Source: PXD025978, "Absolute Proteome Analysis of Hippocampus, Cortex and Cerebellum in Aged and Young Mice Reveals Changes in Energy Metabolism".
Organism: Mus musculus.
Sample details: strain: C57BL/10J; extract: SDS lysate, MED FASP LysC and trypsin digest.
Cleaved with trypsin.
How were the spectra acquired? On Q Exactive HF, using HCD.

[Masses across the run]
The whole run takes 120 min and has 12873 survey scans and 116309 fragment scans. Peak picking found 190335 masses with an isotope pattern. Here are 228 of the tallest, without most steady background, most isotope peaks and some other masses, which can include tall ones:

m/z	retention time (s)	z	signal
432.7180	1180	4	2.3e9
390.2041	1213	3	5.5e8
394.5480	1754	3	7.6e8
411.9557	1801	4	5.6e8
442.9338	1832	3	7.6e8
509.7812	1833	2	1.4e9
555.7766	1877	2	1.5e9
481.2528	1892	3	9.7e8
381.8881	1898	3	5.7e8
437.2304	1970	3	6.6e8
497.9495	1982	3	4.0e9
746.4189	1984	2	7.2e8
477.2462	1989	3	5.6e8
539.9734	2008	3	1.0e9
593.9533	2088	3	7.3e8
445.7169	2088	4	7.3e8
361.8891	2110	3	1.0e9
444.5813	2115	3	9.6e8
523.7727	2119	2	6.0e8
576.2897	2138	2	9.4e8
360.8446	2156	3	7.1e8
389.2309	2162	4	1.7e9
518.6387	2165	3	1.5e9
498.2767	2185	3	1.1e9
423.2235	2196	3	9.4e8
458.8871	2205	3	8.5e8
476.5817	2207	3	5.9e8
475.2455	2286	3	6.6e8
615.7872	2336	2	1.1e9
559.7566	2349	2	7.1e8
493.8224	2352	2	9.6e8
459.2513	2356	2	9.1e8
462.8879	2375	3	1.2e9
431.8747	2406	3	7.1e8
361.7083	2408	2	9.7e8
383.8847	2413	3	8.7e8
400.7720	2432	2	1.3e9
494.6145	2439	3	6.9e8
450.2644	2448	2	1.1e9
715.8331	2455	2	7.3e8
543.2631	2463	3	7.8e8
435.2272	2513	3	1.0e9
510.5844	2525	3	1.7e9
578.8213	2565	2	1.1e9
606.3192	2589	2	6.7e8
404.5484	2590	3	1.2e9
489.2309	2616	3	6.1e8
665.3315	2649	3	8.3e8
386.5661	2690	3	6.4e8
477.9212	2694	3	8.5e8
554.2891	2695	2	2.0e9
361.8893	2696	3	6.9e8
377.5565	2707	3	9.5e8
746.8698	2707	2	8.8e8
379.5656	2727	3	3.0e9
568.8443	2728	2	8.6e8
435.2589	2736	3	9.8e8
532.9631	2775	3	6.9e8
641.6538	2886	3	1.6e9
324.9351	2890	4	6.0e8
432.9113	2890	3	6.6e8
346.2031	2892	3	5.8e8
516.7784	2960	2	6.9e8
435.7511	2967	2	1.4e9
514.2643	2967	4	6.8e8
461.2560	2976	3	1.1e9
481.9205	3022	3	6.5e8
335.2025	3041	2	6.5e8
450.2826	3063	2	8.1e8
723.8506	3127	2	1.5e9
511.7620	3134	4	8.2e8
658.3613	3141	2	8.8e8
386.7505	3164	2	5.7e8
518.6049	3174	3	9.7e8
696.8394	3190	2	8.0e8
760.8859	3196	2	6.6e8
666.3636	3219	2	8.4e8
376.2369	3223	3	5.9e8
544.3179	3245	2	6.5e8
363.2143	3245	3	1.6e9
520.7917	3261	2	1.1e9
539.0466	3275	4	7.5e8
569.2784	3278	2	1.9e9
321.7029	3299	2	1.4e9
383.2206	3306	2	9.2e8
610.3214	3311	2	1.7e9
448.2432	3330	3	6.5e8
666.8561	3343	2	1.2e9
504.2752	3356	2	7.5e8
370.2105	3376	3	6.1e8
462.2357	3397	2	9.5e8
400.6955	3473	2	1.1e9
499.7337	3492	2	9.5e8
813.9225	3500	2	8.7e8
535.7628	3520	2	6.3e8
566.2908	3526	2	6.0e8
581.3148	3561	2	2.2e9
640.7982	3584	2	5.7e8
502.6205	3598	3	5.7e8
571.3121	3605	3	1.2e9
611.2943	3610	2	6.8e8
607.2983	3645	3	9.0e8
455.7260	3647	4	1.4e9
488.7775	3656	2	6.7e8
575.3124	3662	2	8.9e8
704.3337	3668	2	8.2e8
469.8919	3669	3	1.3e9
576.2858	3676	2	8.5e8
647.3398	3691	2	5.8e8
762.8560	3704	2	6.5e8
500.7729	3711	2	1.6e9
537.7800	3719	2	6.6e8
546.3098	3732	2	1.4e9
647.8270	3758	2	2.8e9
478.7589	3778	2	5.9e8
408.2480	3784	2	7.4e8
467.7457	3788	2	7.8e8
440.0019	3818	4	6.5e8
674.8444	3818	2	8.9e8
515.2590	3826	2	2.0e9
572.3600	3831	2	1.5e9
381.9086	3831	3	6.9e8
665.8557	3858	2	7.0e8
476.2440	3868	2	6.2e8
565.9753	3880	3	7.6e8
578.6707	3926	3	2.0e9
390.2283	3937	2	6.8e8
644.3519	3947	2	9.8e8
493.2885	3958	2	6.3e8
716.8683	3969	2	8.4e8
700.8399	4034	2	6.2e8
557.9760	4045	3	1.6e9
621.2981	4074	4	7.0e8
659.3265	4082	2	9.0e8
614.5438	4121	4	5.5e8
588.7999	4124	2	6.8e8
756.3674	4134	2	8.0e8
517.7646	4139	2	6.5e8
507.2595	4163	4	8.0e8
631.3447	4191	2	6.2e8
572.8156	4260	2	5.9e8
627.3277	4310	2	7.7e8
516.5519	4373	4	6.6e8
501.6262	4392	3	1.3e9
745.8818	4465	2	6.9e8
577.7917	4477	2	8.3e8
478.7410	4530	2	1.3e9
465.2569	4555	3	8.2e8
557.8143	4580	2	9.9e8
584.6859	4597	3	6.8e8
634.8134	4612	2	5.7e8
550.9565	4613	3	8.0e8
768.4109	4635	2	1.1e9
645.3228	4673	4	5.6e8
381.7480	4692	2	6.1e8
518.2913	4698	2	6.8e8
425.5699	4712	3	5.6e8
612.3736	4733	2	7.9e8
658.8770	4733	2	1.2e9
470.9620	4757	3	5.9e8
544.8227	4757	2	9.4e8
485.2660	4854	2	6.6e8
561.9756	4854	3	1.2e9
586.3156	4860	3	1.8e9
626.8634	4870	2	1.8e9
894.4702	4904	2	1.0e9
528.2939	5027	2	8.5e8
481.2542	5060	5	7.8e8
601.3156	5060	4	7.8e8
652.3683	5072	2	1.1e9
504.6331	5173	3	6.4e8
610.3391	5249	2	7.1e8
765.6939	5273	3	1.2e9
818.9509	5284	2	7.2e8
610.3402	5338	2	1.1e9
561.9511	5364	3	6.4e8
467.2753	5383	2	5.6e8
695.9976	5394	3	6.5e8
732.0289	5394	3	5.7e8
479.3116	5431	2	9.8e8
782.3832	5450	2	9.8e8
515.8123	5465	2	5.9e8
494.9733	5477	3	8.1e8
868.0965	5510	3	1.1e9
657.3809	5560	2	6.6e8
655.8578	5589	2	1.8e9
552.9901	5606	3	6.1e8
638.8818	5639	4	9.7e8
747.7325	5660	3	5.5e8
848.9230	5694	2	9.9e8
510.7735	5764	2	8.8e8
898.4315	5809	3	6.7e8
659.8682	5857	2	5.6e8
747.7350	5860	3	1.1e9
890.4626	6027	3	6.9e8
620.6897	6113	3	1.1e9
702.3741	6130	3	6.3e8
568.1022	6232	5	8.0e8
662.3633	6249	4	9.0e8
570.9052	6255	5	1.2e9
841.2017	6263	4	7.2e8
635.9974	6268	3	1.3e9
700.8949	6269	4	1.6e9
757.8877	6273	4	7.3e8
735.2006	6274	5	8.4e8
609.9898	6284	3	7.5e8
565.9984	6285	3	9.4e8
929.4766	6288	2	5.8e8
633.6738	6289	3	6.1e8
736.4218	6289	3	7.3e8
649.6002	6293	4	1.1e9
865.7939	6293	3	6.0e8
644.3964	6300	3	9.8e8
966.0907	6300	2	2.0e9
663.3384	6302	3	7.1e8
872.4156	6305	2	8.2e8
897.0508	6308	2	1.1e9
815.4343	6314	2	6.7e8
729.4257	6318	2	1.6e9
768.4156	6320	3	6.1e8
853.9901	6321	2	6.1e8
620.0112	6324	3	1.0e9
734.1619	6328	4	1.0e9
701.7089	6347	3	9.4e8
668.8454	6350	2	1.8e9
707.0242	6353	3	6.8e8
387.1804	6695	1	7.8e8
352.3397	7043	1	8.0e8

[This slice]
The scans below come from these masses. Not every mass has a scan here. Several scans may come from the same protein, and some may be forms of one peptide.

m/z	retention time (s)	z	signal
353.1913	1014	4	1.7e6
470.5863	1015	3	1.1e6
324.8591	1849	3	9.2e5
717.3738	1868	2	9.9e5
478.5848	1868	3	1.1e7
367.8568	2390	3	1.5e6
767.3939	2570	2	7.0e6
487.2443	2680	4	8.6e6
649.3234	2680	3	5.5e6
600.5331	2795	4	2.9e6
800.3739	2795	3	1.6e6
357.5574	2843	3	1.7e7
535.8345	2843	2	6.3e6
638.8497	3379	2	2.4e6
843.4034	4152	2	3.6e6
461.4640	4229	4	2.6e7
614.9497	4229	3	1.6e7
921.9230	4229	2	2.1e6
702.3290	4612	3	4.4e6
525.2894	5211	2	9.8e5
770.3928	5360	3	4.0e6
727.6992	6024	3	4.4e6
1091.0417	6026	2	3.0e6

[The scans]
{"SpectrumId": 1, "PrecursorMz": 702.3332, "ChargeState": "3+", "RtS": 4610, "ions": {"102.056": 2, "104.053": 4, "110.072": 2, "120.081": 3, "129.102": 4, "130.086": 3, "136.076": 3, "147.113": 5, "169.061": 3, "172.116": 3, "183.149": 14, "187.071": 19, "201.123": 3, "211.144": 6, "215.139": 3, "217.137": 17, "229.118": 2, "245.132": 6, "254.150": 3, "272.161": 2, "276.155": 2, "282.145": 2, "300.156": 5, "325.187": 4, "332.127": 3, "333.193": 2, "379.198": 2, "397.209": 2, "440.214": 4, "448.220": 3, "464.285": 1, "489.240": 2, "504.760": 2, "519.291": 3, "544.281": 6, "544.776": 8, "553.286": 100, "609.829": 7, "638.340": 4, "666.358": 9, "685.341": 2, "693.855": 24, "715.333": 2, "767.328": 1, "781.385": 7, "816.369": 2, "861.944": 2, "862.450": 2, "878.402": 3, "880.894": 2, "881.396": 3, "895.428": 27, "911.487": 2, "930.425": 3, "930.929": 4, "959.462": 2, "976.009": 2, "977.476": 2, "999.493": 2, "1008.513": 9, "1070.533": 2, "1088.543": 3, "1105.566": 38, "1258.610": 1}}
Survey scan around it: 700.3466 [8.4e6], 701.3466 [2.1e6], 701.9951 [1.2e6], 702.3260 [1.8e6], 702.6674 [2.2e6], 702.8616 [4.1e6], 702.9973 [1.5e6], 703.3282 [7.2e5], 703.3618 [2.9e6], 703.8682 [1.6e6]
Possible peptides:
1) MIVECVMNNATCTRVYEK isolated at M+1 0.90
From: Fatty acid-binding protein 5 (Fabp5, Q05816)
Explained peaks: 217.137 = a2, 245.132 = b2, 147.113 = y1, 104.053 = imm(M), 129.102 = y1-H2O, 930.929 = y16^2 iso1, 136.076 = imm(Y), 881.396 = y15^2 iso1, 130.086 = y1-NH3, 930.425 = y16^2, 816.369 = y14^2, 999.493 = y8, 880.894 = y15^2, 102.056 = imm(E), 276.155 = y2, 715.333 = y12^2, 1070.533 = y9

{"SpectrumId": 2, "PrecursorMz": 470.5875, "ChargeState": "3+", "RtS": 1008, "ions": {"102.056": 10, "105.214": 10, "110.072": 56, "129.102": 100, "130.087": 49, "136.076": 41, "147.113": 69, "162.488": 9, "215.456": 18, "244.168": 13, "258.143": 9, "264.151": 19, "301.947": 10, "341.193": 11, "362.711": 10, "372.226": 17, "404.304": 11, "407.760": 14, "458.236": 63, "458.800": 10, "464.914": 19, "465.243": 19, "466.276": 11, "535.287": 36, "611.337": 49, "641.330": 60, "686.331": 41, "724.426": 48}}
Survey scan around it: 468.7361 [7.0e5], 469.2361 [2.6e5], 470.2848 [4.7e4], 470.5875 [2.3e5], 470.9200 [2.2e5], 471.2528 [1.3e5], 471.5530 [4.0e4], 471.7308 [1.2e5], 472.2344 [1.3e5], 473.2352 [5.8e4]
Possible peptides:
1) RVDSPMLNRHGK 0.90
From: Serine/threonine-protein kinase BRSK2 (Brsk2, Q69Z98)
Explained peaks: 129.102 = y1-H2O, 147.113 = y1, 458.236 = b4, 110.072 = imm(H), 611.337 = y5, 130.087 = y1-NH3, 724.426 = y6, 686.331 = b6, 535.287 = b9^2, 465.243 = precursor-NH3^3 iso1, 464.914 = precursor-NH3^3, 341.193 = y3, 362.711 = y6^2

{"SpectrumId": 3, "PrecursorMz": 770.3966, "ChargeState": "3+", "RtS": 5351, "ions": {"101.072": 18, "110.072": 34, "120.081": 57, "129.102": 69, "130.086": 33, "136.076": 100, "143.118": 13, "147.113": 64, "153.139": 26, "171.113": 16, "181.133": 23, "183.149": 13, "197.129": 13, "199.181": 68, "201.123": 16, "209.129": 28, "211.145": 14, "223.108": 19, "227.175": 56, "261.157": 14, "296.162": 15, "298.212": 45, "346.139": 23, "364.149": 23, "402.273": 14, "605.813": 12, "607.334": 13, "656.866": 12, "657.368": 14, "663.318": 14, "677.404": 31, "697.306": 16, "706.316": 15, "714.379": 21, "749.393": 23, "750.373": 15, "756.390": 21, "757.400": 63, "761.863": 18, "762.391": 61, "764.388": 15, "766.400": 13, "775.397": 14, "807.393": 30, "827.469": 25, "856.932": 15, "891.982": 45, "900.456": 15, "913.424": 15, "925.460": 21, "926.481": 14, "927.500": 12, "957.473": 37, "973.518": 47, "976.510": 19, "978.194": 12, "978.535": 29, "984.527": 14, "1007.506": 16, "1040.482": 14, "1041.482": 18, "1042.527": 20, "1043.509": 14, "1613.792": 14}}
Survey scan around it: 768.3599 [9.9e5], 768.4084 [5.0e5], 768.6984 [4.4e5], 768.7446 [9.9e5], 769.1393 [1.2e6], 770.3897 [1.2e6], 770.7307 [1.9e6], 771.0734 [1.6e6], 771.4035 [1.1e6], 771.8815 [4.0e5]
Possible peptides:
1) (+42.01)-ASYYEILDVPRSASPDDIKK 0.90
From: DnaJ homolog subfamily B member 2 (Dnajb2, Q9QYI5)
Explained peaks: 136.076 = imm(Y), 129.102 = y1-H2O, 147.113 = y1, 973.518 = y17^2, 891.982 = y16^2, 130.086 = y1-NH3, 827.469 = y15^2, 346.139 = b3-H2O, 364.149 = b3, 714.379 = y13^2, 764.388 = precursor-H2O^3, 657.368 = y12^2 iso1, 607.334 = y11^2, 656.866 = y12^2

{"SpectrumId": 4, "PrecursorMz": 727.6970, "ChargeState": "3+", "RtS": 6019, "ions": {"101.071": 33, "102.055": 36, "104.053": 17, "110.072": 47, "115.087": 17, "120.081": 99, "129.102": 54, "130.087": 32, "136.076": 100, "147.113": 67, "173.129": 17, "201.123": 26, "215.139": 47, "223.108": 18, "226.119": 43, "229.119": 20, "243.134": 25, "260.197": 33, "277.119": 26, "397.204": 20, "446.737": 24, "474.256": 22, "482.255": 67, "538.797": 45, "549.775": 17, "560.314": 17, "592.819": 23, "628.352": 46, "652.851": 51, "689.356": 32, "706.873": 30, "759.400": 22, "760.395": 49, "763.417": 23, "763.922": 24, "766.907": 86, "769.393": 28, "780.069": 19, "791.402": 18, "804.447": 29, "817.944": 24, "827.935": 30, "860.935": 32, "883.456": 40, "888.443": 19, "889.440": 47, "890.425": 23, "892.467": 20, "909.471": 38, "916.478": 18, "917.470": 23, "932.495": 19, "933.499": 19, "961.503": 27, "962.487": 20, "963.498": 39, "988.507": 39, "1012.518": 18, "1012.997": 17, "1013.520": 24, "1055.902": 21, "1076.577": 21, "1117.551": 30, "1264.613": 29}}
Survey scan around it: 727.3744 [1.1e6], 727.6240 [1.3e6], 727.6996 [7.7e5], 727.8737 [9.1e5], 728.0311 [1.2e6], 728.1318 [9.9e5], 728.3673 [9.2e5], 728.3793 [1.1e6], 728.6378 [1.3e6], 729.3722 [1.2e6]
Relative to scan 3, the neutral mass is about 128.10 Da lighter. Shared peaks include that scan's y1. Shifted by that mass, divided by the ion's charge: that scan's y12^2 to 592.819 (y11^2 here), y15^2 to 763.417 (y14^2 here), y16^2 to 827.935 (y15^2 here), y17^2 to 909.471 (y16^2 here).
Possible peptides:
1) (+42.01)-ASYYEILDVPRSASPDDIK 0.90
From: DnaJ homolog subfamily B member 2 (Dnajb2, Q9QYI5)
Explained peaks: 136.076 = imm(Y), 147.113 = y1, 129.102 = y1-H2O, 988.507 = y9, 909.471 = y16^2, 102.055 = imm(E), 260.197 = y2, 130.087 = y1-NH3, 827.935 = y15^2, 706.873 = y13^2, 763.922 = y14^2 iso1, 763.417 = y14^2, 592.819 = y11^2
Another precursor seems to contribute: TSDHRPVVALIDIDIFEVEAEERQK (4+), giving 560.314 = y4, 689.356 = y5, 760.395 = y6, 889.440 = y7, 892.467 = b8, 963.498 = b9, 1117.551 = y9, 1264.613 = y10

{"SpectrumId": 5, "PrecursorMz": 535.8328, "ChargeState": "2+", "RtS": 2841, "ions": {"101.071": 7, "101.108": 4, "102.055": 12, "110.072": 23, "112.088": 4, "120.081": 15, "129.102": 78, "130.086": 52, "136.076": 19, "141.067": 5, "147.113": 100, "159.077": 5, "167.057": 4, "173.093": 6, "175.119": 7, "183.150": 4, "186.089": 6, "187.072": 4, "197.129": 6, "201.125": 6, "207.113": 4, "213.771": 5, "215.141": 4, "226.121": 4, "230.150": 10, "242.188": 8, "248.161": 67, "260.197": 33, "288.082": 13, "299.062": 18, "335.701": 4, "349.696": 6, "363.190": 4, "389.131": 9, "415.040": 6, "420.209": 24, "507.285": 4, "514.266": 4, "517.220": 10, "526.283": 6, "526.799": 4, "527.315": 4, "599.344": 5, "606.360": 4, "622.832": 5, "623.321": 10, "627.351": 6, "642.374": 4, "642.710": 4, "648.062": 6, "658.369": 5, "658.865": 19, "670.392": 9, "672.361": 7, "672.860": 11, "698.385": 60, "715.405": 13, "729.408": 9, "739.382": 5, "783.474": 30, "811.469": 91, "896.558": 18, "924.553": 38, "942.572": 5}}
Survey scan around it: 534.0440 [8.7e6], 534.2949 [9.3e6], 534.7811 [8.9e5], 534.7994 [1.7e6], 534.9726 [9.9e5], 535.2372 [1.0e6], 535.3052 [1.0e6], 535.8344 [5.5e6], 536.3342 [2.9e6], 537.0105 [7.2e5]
Possible peptides:
1) VEREIAILK 0.95
From: Serine/threonine-protein kinase BRSK2 (Brsk2, Q69Z98) (or a close relative)
Explained peaks: 147.113 = y1, 811.469 = b7, 129.102 = y1-H2O, 698.385 = b6, 130.086 = y1-NH3, 924.553 = b8, 260.197 = y2, 783.474 = a7, 896.558 = a8, 102.055 = imm(E), 670.392 = a6, 242.188 = y2-H2O, 349.696 = b6^2, 201.125 = a2, 627.351 = b5, 101.108 = imm(K), 527.315 = precursor-NH3^2, 112.088 = imm(R-NH3), 514.266 = b4

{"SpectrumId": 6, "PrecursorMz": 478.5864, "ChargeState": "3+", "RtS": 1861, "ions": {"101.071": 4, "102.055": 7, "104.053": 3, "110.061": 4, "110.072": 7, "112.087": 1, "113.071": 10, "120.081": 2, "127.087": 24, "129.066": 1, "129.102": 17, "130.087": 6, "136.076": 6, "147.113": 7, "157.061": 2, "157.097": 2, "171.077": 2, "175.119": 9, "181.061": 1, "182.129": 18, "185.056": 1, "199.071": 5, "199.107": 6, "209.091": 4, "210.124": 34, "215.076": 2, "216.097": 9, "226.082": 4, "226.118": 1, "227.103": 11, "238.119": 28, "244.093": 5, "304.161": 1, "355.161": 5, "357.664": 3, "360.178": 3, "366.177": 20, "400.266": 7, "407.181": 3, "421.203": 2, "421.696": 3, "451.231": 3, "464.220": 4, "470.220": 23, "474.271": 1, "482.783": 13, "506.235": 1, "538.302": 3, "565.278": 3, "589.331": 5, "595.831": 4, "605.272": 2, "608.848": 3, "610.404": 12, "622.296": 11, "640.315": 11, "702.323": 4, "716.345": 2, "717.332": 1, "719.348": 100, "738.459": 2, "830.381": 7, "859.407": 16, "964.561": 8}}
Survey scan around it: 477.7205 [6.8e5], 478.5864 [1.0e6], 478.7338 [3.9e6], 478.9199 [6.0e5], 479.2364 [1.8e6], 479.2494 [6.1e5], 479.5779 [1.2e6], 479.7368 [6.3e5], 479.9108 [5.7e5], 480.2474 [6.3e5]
Possible peptides:
1) NEPEPEQPIPRK 0.99
From: Serine/threonine-protein kinase BRSK2 (Brsk2, Q69Z98)
Explained peaks: 129.102 = y1-H2O, 482.783 = y8^2, 610.404 = y5, 216.097 = a2, 964.561 = y8, 147.113 = y1, 102.055 = imm(E), 400.266 = y3, 130.087 = y1-NH3, 244.093 = b2, 595.831 = y10^2, 226.082 = b2-H2O, 101.071 = imm(Q), 538.302 = y9-H2O^2, 738.459 = y6, 474.271 = y8-NH3^2, 112.087 = imm(R-NH3)

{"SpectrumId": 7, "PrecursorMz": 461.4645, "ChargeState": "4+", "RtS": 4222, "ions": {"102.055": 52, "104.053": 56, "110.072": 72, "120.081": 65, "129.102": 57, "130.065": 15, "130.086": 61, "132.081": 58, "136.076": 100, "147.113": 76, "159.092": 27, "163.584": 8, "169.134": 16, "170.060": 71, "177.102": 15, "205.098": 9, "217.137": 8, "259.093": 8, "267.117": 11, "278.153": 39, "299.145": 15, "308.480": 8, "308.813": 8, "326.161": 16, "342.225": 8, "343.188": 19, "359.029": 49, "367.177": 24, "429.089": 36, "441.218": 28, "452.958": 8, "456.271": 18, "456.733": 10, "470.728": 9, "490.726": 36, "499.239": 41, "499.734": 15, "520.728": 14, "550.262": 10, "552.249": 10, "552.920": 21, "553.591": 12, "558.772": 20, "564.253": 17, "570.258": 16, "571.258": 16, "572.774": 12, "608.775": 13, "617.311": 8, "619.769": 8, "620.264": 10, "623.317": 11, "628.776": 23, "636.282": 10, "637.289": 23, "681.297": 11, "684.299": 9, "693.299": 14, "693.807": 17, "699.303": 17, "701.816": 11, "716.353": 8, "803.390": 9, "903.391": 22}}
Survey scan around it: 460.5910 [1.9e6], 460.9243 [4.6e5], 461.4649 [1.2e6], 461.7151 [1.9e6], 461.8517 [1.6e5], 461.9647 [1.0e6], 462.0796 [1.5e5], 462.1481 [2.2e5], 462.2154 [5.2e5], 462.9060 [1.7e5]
Possible peptides:
1) WRLMESHGFEEYMK 0.99
From: Fatty acid-binding protein 5 (Fabp5, Q05816)
Explained peaks: 136.076 = imm(Y), 147.113 = y1, 110.072 = imm(H), 120.081 = imm(F), 130.086 = y1-NH3, 129.102 = y1-H2O, 104.053 = imm(M), 102.055 = imm(E), 499.239 = b8^2, 278.153 = y2, 490.726 = b8-NH3^2, 441.218 = y3, 159.092 = imm(W), 637.289 = b10^2, 628.776 = y10^2, 903.391 = y7, 552.920 = y13^3, 343.188 = b2, 456.271 = b3, 699.303 = y5, 564.253 = y9^2, 326.161 = b2-NH3, 570.258 = y4, 177.102 = internal-GF-CO, 693.299 = b11-NH3^2, 520.728 = y8^2, 572.774 = b9^2, 701.816 = b11^2, 681.297 = y5-H2O, 552.249 = y4-H2O, 620.264 = y10-NH3^2, 803.390 = b6, 470.728 = b7^2, 205.098 = internal-GF, 259.093 = internal-EE, 619.769 = y10-H2O^2, 716.353 = b5, 163.584 = b2-NH3^2

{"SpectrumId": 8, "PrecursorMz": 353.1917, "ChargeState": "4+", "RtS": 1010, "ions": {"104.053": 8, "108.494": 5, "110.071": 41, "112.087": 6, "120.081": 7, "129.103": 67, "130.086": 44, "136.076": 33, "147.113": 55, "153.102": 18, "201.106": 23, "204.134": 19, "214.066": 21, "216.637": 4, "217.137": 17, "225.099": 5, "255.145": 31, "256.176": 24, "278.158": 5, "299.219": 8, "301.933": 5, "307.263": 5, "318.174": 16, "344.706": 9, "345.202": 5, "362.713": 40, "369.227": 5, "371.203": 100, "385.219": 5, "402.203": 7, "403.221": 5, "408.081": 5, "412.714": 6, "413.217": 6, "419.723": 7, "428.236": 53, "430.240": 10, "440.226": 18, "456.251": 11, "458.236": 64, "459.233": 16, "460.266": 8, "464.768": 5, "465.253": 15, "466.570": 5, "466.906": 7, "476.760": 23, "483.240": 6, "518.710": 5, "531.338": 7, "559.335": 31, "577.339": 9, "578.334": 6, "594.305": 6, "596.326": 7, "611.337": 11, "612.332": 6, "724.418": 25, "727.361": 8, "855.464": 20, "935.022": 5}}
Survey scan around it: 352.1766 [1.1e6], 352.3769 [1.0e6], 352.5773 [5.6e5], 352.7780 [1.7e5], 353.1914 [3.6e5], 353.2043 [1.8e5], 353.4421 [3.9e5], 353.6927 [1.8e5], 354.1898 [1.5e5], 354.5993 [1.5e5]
Same neutral mass as scan 2, at another charge and at about the same time. Recurring here: scan 2's b4, y1, y5, y6 and y6^2.
Possible peptides:
1) RVDSPMLNRHGK 0.99
From: Serine/threonine-protein kinase BRSK2 (Brsk2, Q69Z98)
Explained peaks: 371.203 = b3, 129.103 = y1-H2O, 458.236 = b4, 147.113 = y1, 428.236 = y7^2, 130.086 = y1-NH3, 110.071 = imm(H), 362.713 = y6^2, 724.418 = y6, 256.176 = b2, 476.760 = y8^2, 855.464 = y7, 204.134 = y2, 440.226 = b4-H2O, 318.174 = y8^3, 611.337 = y5, 430.240 = a4, 104.053 = imm(M), 120.081 = b2-NH3^2, 419.723 = y7-NH3^2, 112.087 = imm(R-NH3), 612.332 = internal-PMLNR, 594.305 = y5-NH3

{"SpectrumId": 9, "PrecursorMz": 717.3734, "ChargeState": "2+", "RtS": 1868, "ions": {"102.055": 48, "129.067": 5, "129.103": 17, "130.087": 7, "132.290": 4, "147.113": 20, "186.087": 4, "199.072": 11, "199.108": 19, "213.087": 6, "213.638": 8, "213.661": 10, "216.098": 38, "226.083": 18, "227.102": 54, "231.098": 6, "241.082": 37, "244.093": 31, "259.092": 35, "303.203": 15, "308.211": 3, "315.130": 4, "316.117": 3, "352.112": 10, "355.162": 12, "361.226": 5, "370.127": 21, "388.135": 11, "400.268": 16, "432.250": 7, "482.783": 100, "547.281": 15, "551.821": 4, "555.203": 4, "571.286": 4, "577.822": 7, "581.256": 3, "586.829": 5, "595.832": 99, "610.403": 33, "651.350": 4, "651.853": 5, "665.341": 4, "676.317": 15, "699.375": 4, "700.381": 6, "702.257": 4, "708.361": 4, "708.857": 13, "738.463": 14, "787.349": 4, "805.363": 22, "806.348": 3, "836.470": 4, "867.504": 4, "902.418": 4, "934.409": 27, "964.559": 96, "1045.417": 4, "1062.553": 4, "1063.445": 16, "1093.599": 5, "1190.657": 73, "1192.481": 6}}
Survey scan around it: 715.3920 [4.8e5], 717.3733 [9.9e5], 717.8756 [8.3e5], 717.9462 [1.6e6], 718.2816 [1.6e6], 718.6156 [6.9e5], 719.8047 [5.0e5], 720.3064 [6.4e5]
The same neutral mass as scan 6, in a different charge state and at about the same time. Recurring here: that scan's b2, y1, y3, y5, y6, y8, y8^2 and y10^2.
Possible peptides:
1) NEPEPEQPIPRK 0.99
From: Serine/threonine-protein kinase BRSK2 (Brsk2, Q69Z98)
Explained peaks: 482.783 = y8^2, 595.832 = y10^2, 964.559 = y8, 1190.657 = y10, 227.102 = internal-EP, 102.055 = imm(E), 216.098 = a2, 610.403 = y5, 244.093 = b2, 147.113 = y1, 199.108 = internal-EP-CO, 226.083 = b2-H2O, 129.103 = y1-H2O, 400.268 = y3, 738.463 = y6, 708.857 = precursor-NH3^2, 355.162 = internal-PEQ, 130.087 = y1-NH3, 1093.599 = y9, 586.829 = y10-H2O^2, 361.226 = y6-NH3^2, 651.853 = y11-H2O^2 iso1, 651.350 = y11-H2O^2, 867.504 = y7, 708.361 = precursor-H2O^2, 581.256 = internal-PEPEQ
Another precursor seems to contribute: EEEEEGQEEEEEEDEGVK (3+), giving 259.092 = b2, 303.203 = y3, 388.135 = b3, 676.317 = y6, 805.363 = y7, 1063.445 = y9, 1192.481 = y10

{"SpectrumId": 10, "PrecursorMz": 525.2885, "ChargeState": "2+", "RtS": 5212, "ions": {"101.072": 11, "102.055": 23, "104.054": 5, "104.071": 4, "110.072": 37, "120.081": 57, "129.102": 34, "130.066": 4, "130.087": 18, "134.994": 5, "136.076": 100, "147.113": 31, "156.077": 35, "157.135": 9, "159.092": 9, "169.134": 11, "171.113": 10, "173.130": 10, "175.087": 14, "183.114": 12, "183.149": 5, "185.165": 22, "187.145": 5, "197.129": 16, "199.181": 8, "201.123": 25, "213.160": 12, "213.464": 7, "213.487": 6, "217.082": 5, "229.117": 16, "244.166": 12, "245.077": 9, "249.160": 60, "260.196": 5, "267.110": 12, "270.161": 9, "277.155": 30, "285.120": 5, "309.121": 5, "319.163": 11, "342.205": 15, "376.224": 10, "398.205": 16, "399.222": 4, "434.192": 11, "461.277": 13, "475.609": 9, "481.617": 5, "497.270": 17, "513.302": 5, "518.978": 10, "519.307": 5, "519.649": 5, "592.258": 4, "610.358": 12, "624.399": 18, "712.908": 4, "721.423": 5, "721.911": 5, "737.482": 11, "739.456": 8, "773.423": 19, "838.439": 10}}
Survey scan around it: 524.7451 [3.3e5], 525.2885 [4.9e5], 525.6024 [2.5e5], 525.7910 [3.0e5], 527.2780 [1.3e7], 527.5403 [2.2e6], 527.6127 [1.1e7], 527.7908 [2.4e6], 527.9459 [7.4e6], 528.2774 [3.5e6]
Possible peptides:
1) YLYLVLEH 0.99
From: Serine/threonine-protein kinase BRSK2 (Brsk2, Q69Z98) (or a close relative)
Explained peaks: 136.076 = imm(Y), 249.160 = a2, 110.072 = imm(H), 156.077 = y1, 277.155 = b2, 102.055 = imm(E), 773.423 = y6, 497.270 = y4, 398.205 = y3, 342.205 = internal-VLE, 267.110 = y2-H2O, 610.358 = y5, 376.224 = internal-YLV, 285.120 = y2

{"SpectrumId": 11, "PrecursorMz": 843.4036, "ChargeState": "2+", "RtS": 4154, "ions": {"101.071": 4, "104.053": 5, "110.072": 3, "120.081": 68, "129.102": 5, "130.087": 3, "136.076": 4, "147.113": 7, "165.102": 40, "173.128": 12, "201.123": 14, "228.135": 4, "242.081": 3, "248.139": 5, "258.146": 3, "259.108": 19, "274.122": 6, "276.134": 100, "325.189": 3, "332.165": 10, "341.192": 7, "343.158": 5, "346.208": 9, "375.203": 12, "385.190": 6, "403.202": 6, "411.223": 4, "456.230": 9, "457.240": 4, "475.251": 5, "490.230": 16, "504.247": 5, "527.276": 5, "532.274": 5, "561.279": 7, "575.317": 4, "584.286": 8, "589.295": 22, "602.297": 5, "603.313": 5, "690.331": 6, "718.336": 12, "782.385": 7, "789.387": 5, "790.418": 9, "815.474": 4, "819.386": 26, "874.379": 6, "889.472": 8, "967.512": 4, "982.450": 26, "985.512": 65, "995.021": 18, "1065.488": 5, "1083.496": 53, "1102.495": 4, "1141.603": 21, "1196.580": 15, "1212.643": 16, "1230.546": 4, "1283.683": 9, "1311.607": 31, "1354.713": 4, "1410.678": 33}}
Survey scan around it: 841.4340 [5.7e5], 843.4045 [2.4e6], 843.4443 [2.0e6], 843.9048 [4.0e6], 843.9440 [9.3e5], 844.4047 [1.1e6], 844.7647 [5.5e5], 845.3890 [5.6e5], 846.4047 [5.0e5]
Possible peptides:
1) FQVDITYTEGGEAQK 0.99
From: Serine/threonine-protein kinase BRSK2 (Brsk2, Q69Z98)
Explained peaks: 276.134 = b2, 120.081 = imm(F), 1083.496 = y10, 1410.678 = y13, 1311.607 = y12, 982.450 = y9, 819.386 = y8, 589.295 = y6, 259.108 = b2-NH3, 490.230 = b4, 1196.580 = y11, 718.336 = y7, 375.203 = b3, 346.208 = y3, 147.113 = y1, 248.139 = a2, 129.102 = y1-H2O, 532.274 = y5, 475.251 = y4, 603.313 = b5, 1065.488 = y10-H2O, 457.240 = y4-H2O, 101.071 = imm(Q), 136.076 = imm(Y), 228.135 = internal-QV, 575.317 = a5, 130.087 = y1-NH3, 258.146 = y2-NH3

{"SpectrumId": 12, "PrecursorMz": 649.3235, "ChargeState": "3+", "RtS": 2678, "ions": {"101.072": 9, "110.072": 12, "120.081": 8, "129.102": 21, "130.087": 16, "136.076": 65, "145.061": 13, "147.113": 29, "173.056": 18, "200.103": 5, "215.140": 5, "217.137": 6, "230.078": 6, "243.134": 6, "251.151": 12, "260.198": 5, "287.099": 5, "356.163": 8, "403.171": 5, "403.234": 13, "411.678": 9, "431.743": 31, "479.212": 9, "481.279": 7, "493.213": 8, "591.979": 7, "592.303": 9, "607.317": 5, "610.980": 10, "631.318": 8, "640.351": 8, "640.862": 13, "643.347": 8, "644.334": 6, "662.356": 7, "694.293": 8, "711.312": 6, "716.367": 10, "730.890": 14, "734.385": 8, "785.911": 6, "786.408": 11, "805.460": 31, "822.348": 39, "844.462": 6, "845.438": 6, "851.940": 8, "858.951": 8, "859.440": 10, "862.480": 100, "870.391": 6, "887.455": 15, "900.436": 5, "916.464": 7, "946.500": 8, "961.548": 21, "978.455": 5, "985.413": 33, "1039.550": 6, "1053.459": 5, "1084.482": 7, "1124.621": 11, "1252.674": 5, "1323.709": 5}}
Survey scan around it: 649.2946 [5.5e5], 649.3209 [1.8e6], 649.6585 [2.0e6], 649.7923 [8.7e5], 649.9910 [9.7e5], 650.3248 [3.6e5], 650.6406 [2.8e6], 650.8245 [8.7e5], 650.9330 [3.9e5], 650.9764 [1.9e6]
Possible peptides:
1) DGGGAQHAQYVGPYRLEK 0.99
From: Serine/threonine-protein kinase BRSK2 (Brsk2, Q69Z98)
Explained peaks: 862.480 = y7, 136.076 = imm(Y), 822.348 = b9, 985.413 = b10, 431.743 = y7^2, 805.460 = y6, 147.113 = y1, 129.102 = y1-H2O, 961.548 = y8, 173.056 = b2, 130.087 = y1-NH3, 887.455 = y16^2, 730.890 = y12^2, 403.234 = y6^2, 145.061 = a2, 110.072 = imm(H), 1124.621 = y9, 786.408 = y13-NH3^2, 610.980 = y17^3, 101.072 = imm(Q), 411.678 = b9^2, 858.951 = y15^2, 694.293 = b8, 493.213 = b10^2, 662.356 = y11^2, 481.279 = y8^2, 1084.482 = b11, 230.078 = b3, 844.462 = y7-H2O, 785.911 = y13-H2O^2, 243.134 = internal-LE, 900.436 = b17^2, 215.140 = internal-LE-CO, 1323.709 = y11, 287.099 = b4, 1252.674 = y10, 200.103 = internal-AQ, 403.171 = b9-NH3^2

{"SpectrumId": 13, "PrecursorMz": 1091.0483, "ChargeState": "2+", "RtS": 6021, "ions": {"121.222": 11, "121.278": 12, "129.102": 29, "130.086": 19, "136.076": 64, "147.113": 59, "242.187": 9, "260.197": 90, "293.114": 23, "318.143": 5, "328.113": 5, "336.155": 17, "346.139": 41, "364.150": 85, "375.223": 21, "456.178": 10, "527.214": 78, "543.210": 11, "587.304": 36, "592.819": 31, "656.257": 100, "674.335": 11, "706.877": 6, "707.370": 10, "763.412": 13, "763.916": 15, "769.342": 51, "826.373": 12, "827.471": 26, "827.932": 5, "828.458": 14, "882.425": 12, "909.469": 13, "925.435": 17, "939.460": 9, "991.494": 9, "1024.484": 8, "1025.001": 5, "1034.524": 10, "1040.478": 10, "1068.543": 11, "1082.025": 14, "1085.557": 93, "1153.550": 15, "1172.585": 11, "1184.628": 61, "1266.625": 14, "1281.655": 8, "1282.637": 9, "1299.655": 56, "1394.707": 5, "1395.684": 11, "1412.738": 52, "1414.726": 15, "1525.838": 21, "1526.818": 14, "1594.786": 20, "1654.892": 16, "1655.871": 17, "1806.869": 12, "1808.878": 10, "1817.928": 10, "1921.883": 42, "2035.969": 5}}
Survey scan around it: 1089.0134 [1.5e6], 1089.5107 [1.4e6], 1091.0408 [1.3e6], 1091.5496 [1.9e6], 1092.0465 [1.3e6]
Same neutral mass as scan 4, in a different charge state and at about the same time. Recurring here: that scan's y1, y2, y11^2, y13^2, y14^2, y15^2 and y16^2.
Possible peptides:
1) (+42.01)-ASYYEILDVPRSASPDDIK 0.90
From: DnaJ homolog subfamily B member 2 (Dnajb2, Q9QYI5)
Explained peaks: 656.257 = b5, 1085.557 = y10, 260.197 = y2, 364.150 = b3, 527.214 = b4, 136.076 = imm(Y), 1184.628 = y11, 147.113 = y1, 1299.655 = y12, 1412.738 = y13, 769.342 = b6, 1921.883 = b17, 346.139 = b3-H2O, 587.304 = y5, 592.819 = y11^2, 129.102 = y1-H2O, 293.114 = internal-YE, 375.223 = y3, 1594.786 = b14, 130.086 = y1-NH3, 336.155 = a3, 763.916 = y14^2 iso1, 1082.025 = precursor-H2O^2, 763.412 = y14^2, 909.469 = y16^2, 882.425 = b7, 1806.869 = b16, 543.210 = internal-SYYE, 674.335 = y6, 1817.928 = y16, 456.178 = internal-YYE, 1034.524 = y18^2, 1282.637 = y12-NH3, 242.187 = y2-H2O, 1281.655 = y12-H2O, 706.877 = y13^2, 328.113 = internal-PDD, 827.932 = y15^2

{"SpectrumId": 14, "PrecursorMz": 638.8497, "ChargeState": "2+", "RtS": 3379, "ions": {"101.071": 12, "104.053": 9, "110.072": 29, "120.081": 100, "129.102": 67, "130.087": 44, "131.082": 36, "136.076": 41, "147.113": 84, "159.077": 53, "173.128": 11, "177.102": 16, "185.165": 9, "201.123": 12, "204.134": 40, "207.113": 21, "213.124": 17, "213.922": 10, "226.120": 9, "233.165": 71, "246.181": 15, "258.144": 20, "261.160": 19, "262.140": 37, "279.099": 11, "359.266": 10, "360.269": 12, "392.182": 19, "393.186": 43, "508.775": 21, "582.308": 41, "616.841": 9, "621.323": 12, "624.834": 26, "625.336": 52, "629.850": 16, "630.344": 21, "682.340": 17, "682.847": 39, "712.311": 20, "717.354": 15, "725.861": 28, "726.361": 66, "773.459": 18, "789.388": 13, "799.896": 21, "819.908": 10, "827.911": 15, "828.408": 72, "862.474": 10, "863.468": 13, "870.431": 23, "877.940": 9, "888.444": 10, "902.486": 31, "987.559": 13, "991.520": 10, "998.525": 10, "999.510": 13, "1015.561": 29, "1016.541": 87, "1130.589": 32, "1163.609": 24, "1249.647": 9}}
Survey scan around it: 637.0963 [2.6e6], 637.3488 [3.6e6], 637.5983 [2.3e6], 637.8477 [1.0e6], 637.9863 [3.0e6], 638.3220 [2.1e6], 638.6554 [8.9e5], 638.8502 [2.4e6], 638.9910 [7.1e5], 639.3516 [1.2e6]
Possible peptides:
1) LFNEERLIDK 0.99
From: WD repeat-containing protein 20 (Wdr20, Q3UWE6) (or a close relative)
Explained peaks: 120.081 = imm(F), 1016.541 = y8, 147.113 = y1, 233.165 = a2, 129.102 = y1-H2O, 130.087 = y1-NH3, 582.308 = y9^2, 262.140 = y2, 1130.589 = b9, 1015.561 = b8, 1163.609 = y9, 630.344 = precursor-NH3^2, 508.775 = y8^2, 261.160 = b2, 773.459 = y6, 629.850 = precursor-H2O^2, 789.388 = b6, 999.510 = y8-NH3, 987.559 = a8, 998.525 = b8-NH3

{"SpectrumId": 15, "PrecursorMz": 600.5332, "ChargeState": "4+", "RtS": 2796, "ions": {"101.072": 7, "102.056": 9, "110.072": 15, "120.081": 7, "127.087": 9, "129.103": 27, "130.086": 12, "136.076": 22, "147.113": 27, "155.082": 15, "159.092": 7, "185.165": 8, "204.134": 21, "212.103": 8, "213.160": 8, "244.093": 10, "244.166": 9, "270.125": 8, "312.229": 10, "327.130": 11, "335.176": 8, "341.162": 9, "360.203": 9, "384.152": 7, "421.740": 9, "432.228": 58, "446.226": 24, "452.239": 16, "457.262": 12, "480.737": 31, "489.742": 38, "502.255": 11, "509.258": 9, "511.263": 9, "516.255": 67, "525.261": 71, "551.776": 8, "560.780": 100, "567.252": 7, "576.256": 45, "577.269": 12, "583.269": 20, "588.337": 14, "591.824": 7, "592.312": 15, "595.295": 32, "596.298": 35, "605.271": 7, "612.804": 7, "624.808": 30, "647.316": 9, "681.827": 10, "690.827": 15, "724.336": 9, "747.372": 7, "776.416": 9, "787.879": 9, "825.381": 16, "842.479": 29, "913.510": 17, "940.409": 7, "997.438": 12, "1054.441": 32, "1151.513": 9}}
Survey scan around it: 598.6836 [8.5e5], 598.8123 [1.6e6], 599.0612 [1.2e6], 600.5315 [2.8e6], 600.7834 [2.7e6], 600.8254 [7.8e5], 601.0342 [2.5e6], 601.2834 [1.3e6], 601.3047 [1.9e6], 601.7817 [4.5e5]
Possible peptides:
1) RSAHGPLGDSAAAGPGGDTEYPMGK 0.99
From: Serine/threonine-protein kinase BRSK2 (Brsk2, Q69Z98)
Explained peaks: 560.780 = b12^2, 525.261 = b11^2, 516.255 = b11-H2O^2, 432.228 = y4, 576.256 = y11^2, 489.742 = b10^2, 596.298 = b13^2, 595.295 = y5, 480.737 = b10-H2O^2, 624.808 = b14^2, 129.103 = y1-H2O, 147.113 = y1, 446.226 = b9^2, 136.076 = imm(Y), 204.134 = y2, 825.381 = y7, 452.239 = b4, 155.082 = internal-GP, 110.072 = imm(H), 997.438 = y9, 130.086 = y1-NH3, 327.130 = internal-PGGD, 1151.513 = y11, 509.258 = b5, 102.056 = imm(E), 776.416 = b8, 127.087 = internal-GP-CO, 724.336 = y6, 360.203 = b7^2, 212.103 = internal-GPG, 335.176 = y3, 551.776 = b12-H2O^2, 940.409 = y8, 567.252 = y11-H2O^2

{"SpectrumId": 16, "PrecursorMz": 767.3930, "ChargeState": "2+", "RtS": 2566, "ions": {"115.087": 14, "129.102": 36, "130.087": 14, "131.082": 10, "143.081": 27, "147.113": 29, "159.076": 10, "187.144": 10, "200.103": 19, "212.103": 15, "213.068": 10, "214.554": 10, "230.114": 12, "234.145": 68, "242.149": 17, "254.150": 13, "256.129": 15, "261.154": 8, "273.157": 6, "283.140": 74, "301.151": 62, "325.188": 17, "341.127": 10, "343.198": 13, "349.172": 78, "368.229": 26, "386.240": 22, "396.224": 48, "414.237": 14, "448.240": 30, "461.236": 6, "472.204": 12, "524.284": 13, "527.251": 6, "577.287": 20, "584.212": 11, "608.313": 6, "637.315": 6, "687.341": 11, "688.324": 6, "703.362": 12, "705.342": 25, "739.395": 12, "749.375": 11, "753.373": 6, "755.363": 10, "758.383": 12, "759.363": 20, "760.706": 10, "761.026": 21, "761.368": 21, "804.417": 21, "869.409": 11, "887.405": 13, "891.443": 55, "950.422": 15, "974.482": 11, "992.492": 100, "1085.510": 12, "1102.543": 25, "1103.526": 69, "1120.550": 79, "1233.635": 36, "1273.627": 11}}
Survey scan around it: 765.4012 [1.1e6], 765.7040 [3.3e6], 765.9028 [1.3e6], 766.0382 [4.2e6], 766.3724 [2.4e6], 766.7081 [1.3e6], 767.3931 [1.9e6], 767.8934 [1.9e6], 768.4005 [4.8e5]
Possible peptides:
1) TPGTGKTDDAKVSEK 0.75
From: Neuron navigator 2 (Nav2, V9GXT3), if the peptide is right
Explained peaks: 992.492 = y9, 891.443 = y8, 129.102 = y1-H2O, 147.113 = y1, 256.129 = b3, 130.087 = y1-NH3, 524.284 = b6-H2O, 974.482 = y9-H2O

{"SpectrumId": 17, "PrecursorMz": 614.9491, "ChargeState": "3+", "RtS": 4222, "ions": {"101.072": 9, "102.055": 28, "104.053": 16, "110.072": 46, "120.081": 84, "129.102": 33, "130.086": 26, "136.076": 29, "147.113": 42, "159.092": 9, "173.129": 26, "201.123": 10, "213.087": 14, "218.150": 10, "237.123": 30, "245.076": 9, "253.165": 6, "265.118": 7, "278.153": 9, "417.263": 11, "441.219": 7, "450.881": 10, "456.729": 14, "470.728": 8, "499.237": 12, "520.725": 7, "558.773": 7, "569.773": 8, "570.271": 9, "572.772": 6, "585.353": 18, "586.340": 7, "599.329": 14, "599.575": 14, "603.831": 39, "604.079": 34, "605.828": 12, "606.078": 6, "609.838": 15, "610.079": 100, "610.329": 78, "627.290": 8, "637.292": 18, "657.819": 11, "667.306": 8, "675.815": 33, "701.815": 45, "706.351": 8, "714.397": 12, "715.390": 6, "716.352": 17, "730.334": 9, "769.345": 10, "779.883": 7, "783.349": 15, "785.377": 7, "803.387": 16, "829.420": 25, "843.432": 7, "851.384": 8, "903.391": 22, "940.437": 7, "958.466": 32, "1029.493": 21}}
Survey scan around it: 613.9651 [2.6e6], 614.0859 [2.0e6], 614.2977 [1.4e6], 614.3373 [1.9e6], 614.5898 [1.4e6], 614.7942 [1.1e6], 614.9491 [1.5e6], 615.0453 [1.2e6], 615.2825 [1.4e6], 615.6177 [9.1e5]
The same neutral mass as scan 7, in a different charge state and at about the same time. Recurring here: that scan's b9^2, b10^2, b11^2, y1, y2, y3, y7 and y8^2.
Possible peptides:
1) WRLMESHGFEEYMK 0.99
From: Fatty acid-binding protein 5 (Fabp5, Q05816)
Explained peaks: 120.081 = imm(F), 110.072 = imm(H), 701.815 = b11^2, 147.113 = y1, 129.102 = y1-H2O, 136.076 = imm(Y), 102.055 = imm(E), 130.086 = y1-NH3, 903.391 = y7, 637.292 = b10^2, 716.352 = b5, 104.053 = imm(M), 803.387 = b6, 783.349 = b12^2, 499.237 = b8^2, 278.153 = y2, 159.092 = imm(W), 470.728 = b7^2, 520.725 = y8^2, 785.377 = b6-H2O, 940.437 = b7, 441.219 = y3, 572.772 = b9^2
Another precursor seems to contribute: LRFPAEDEFPDLSSHNNHMAK (4+), giving 218.150 = y2, 417.263 = b3, 585.353 = b5, 714.397 = b6, 829.420 = b7, 958.466 = b8

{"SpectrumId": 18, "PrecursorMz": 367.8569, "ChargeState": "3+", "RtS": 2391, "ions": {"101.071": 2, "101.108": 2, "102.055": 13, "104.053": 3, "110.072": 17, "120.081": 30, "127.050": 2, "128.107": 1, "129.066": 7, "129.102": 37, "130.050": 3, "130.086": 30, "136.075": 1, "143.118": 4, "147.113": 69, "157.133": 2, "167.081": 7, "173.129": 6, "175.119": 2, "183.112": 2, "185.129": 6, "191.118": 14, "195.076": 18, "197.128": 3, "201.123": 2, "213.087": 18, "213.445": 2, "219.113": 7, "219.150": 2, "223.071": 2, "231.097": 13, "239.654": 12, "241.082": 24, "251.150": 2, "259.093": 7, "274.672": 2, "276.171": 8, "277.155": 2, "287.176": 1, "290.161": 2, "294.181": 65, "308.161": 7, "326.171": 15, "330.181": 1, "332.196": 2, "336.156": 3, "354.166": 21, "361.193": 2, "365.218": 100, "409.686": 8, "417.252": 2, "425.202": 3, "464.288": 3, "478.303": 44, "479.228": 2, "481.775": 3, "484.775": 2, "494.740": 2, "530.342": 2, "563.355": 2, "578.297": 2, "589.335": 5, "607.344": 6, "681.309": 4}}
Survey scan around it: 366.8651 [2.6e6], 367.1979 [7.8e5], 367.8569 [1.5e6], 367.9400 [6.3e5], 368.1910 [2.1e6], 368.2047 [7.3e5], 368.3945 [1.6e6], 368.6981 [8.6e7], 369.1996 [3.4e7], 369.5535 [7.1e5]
Possible peptides:
1) LGIHCVTCQK 0.99
From: Serine/threonine-protein kinase BRSK2 (Brsk2, Q69Z98)
Explained peaks: 147.113 = y1, 129.102 = y1-H2O, 130.086 = y1-NH3, 110.072 = imm(H), 409.686 = y7^2, 143.118 = a2, 681.309 = y6, 479.228 = y4, 494.740 = y9^2, 101.071 = imm(Q), 101.108 = imm(K), 578.297 = y5

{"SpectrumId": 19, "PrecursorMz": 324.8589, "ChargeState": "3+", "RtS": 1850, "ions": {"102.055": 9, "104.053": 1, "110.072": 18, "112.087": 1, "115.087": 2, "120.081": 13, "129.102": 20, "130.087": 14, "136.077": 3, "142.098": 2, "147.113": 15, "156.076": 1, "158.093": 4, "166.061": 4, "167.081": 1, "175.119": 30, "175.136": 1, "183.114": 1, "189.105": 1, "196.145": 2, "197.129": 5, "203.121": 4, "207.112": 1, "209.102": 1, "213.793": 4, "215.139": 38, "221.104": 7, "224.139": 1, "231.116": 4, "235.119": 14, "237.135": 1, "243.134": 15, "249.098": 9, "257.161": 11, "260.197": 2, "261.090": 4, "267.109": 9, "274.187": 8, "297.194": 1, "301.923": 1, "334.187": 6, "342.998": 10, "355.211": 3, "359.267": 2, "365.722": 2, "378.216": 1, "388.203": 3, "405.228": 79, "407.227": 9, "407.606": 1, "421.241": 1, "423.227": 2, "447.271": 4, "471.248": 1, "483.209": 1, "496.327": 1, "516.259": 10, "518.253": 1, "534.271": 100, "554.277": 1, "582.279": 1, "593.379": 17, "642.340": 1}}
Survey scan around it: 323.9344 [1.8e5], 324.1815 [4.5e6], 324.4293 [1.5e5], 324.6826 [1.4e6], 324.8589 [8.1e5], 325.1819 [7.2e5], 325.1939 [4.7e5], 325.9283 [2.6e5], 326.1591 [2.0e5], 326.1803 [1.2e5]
Possible peptides:
1) IEHPHVLK 0.99
From: Serine/threonine-protein kinase BRSK2 (Brsk2, Q69Z98) (or a close relative)
Explained peaks: 215.139 = a2, 129.102 = y1-H2O, 110.072 = imm(H), 593.379 = y5, 147.113 = y1, 243.134 = b2, 130.087 = y1-NH3, 102.055 = imm(E), 334.187 = internal-PHV, 447.271 = internal-PHVL, 365.722 = y6^2, 260.197 = y2, 359.267 = y3, 421.241 = y7-H2O^2, 496.327 = y4, 471.248 = internal-HPHV, 297.194 = y5^2

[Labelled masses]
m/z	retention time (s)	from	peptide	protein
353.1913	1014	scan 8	RVDSPMLNRHGK	Brsk2
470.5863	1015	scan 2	RVDSPMLNRHGK	Brsk2
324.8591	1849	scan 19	IEHPHVLK	Brsk2 (or a close relative)
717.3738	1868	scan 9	NEPEPEQPIPRK	Brsk2
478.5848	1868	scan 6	NEPEPEQPIPRK	Brsk2
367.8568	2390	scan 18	LGIHCVTCQK	Brsk2
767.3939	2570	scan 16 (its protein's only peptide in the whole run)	TPGTGKTDDAKVSEK (uncertain)	Nav2, if the peptide is right (rests on one peptide)
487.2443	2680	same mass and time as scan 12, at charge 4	DGGGAQHAQYVGPYRLEK	Brsk2
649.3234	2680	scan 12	DGGGAQHAQYVGPYRLEK	Brsk2
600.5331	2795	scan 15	RSAHGPLGDSAAAGPGGDTEYPMGK	Brsk2
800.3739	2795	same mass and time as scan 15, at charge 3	RSAHGPLGDSAAAGPGGDTEYPMGK	Brsk2
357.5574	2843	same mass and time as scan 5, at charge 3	VEREIAILK	Brsk2 (or a close relative)
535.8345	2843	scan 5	VEREIAILK	Brsk2 (or a close relative)
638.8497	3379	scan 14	LFNEERLIDK	Wdr20 (or a close relative)
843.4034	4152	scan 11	FQVDITYTEGGEAQK	Brsk2
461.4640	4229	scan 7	WRLMESHGFEEYMK	Fabp5
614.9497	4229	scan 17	WRLMESHGFEEYMK	Fabp5
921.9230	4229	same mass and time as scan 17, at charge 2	WRLMESHGFEEYMK	Fabp5
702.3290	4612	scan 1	MIVECVMNNATCTRVYEK isolated at M+1	Fabp5
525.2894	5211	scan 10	YLYLVLEH	Brsk2 (or a close relative)
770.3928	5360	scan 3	(+42.01)-ASYYEILDVPRSASPDDIKK	Dnajb2
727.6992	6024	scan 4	(+42.01)-ASYYEILDVPRSASPDDIK	Dnajb2
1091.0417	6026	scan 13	(+42.01)-ASYYEILDVPRSASPDDIK	Dnajb2

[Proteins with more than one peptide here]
- Scans 1, 7 and 17: 2 peptides of Fatty acid-binding protein 5 (Fabp5, Q05816). These scans cover residues 11-24 and 116-133 of its 135 residues.
- Scans 2, 5, 6, 8, 9, 10, 11, 12, 15, 18 and 19: 9 peptides of Serine/threonine-protein kinase BRSK2 (Brsk2, Q69Z98). These scans cover residues 7-24, 36-45, 64-72, 74-81, 91-98, 276-287, 365-376, 590-604 and 696-720 of its 735 residues. 3 of the peptides could also come from a close relative.
- Scans 3, 4 and 13: 2 peptides of DnaJ homolog subfamily B member 2 (Dnajb2, Q9QYI5). These scans cover residues 2-21 of its 324 residues.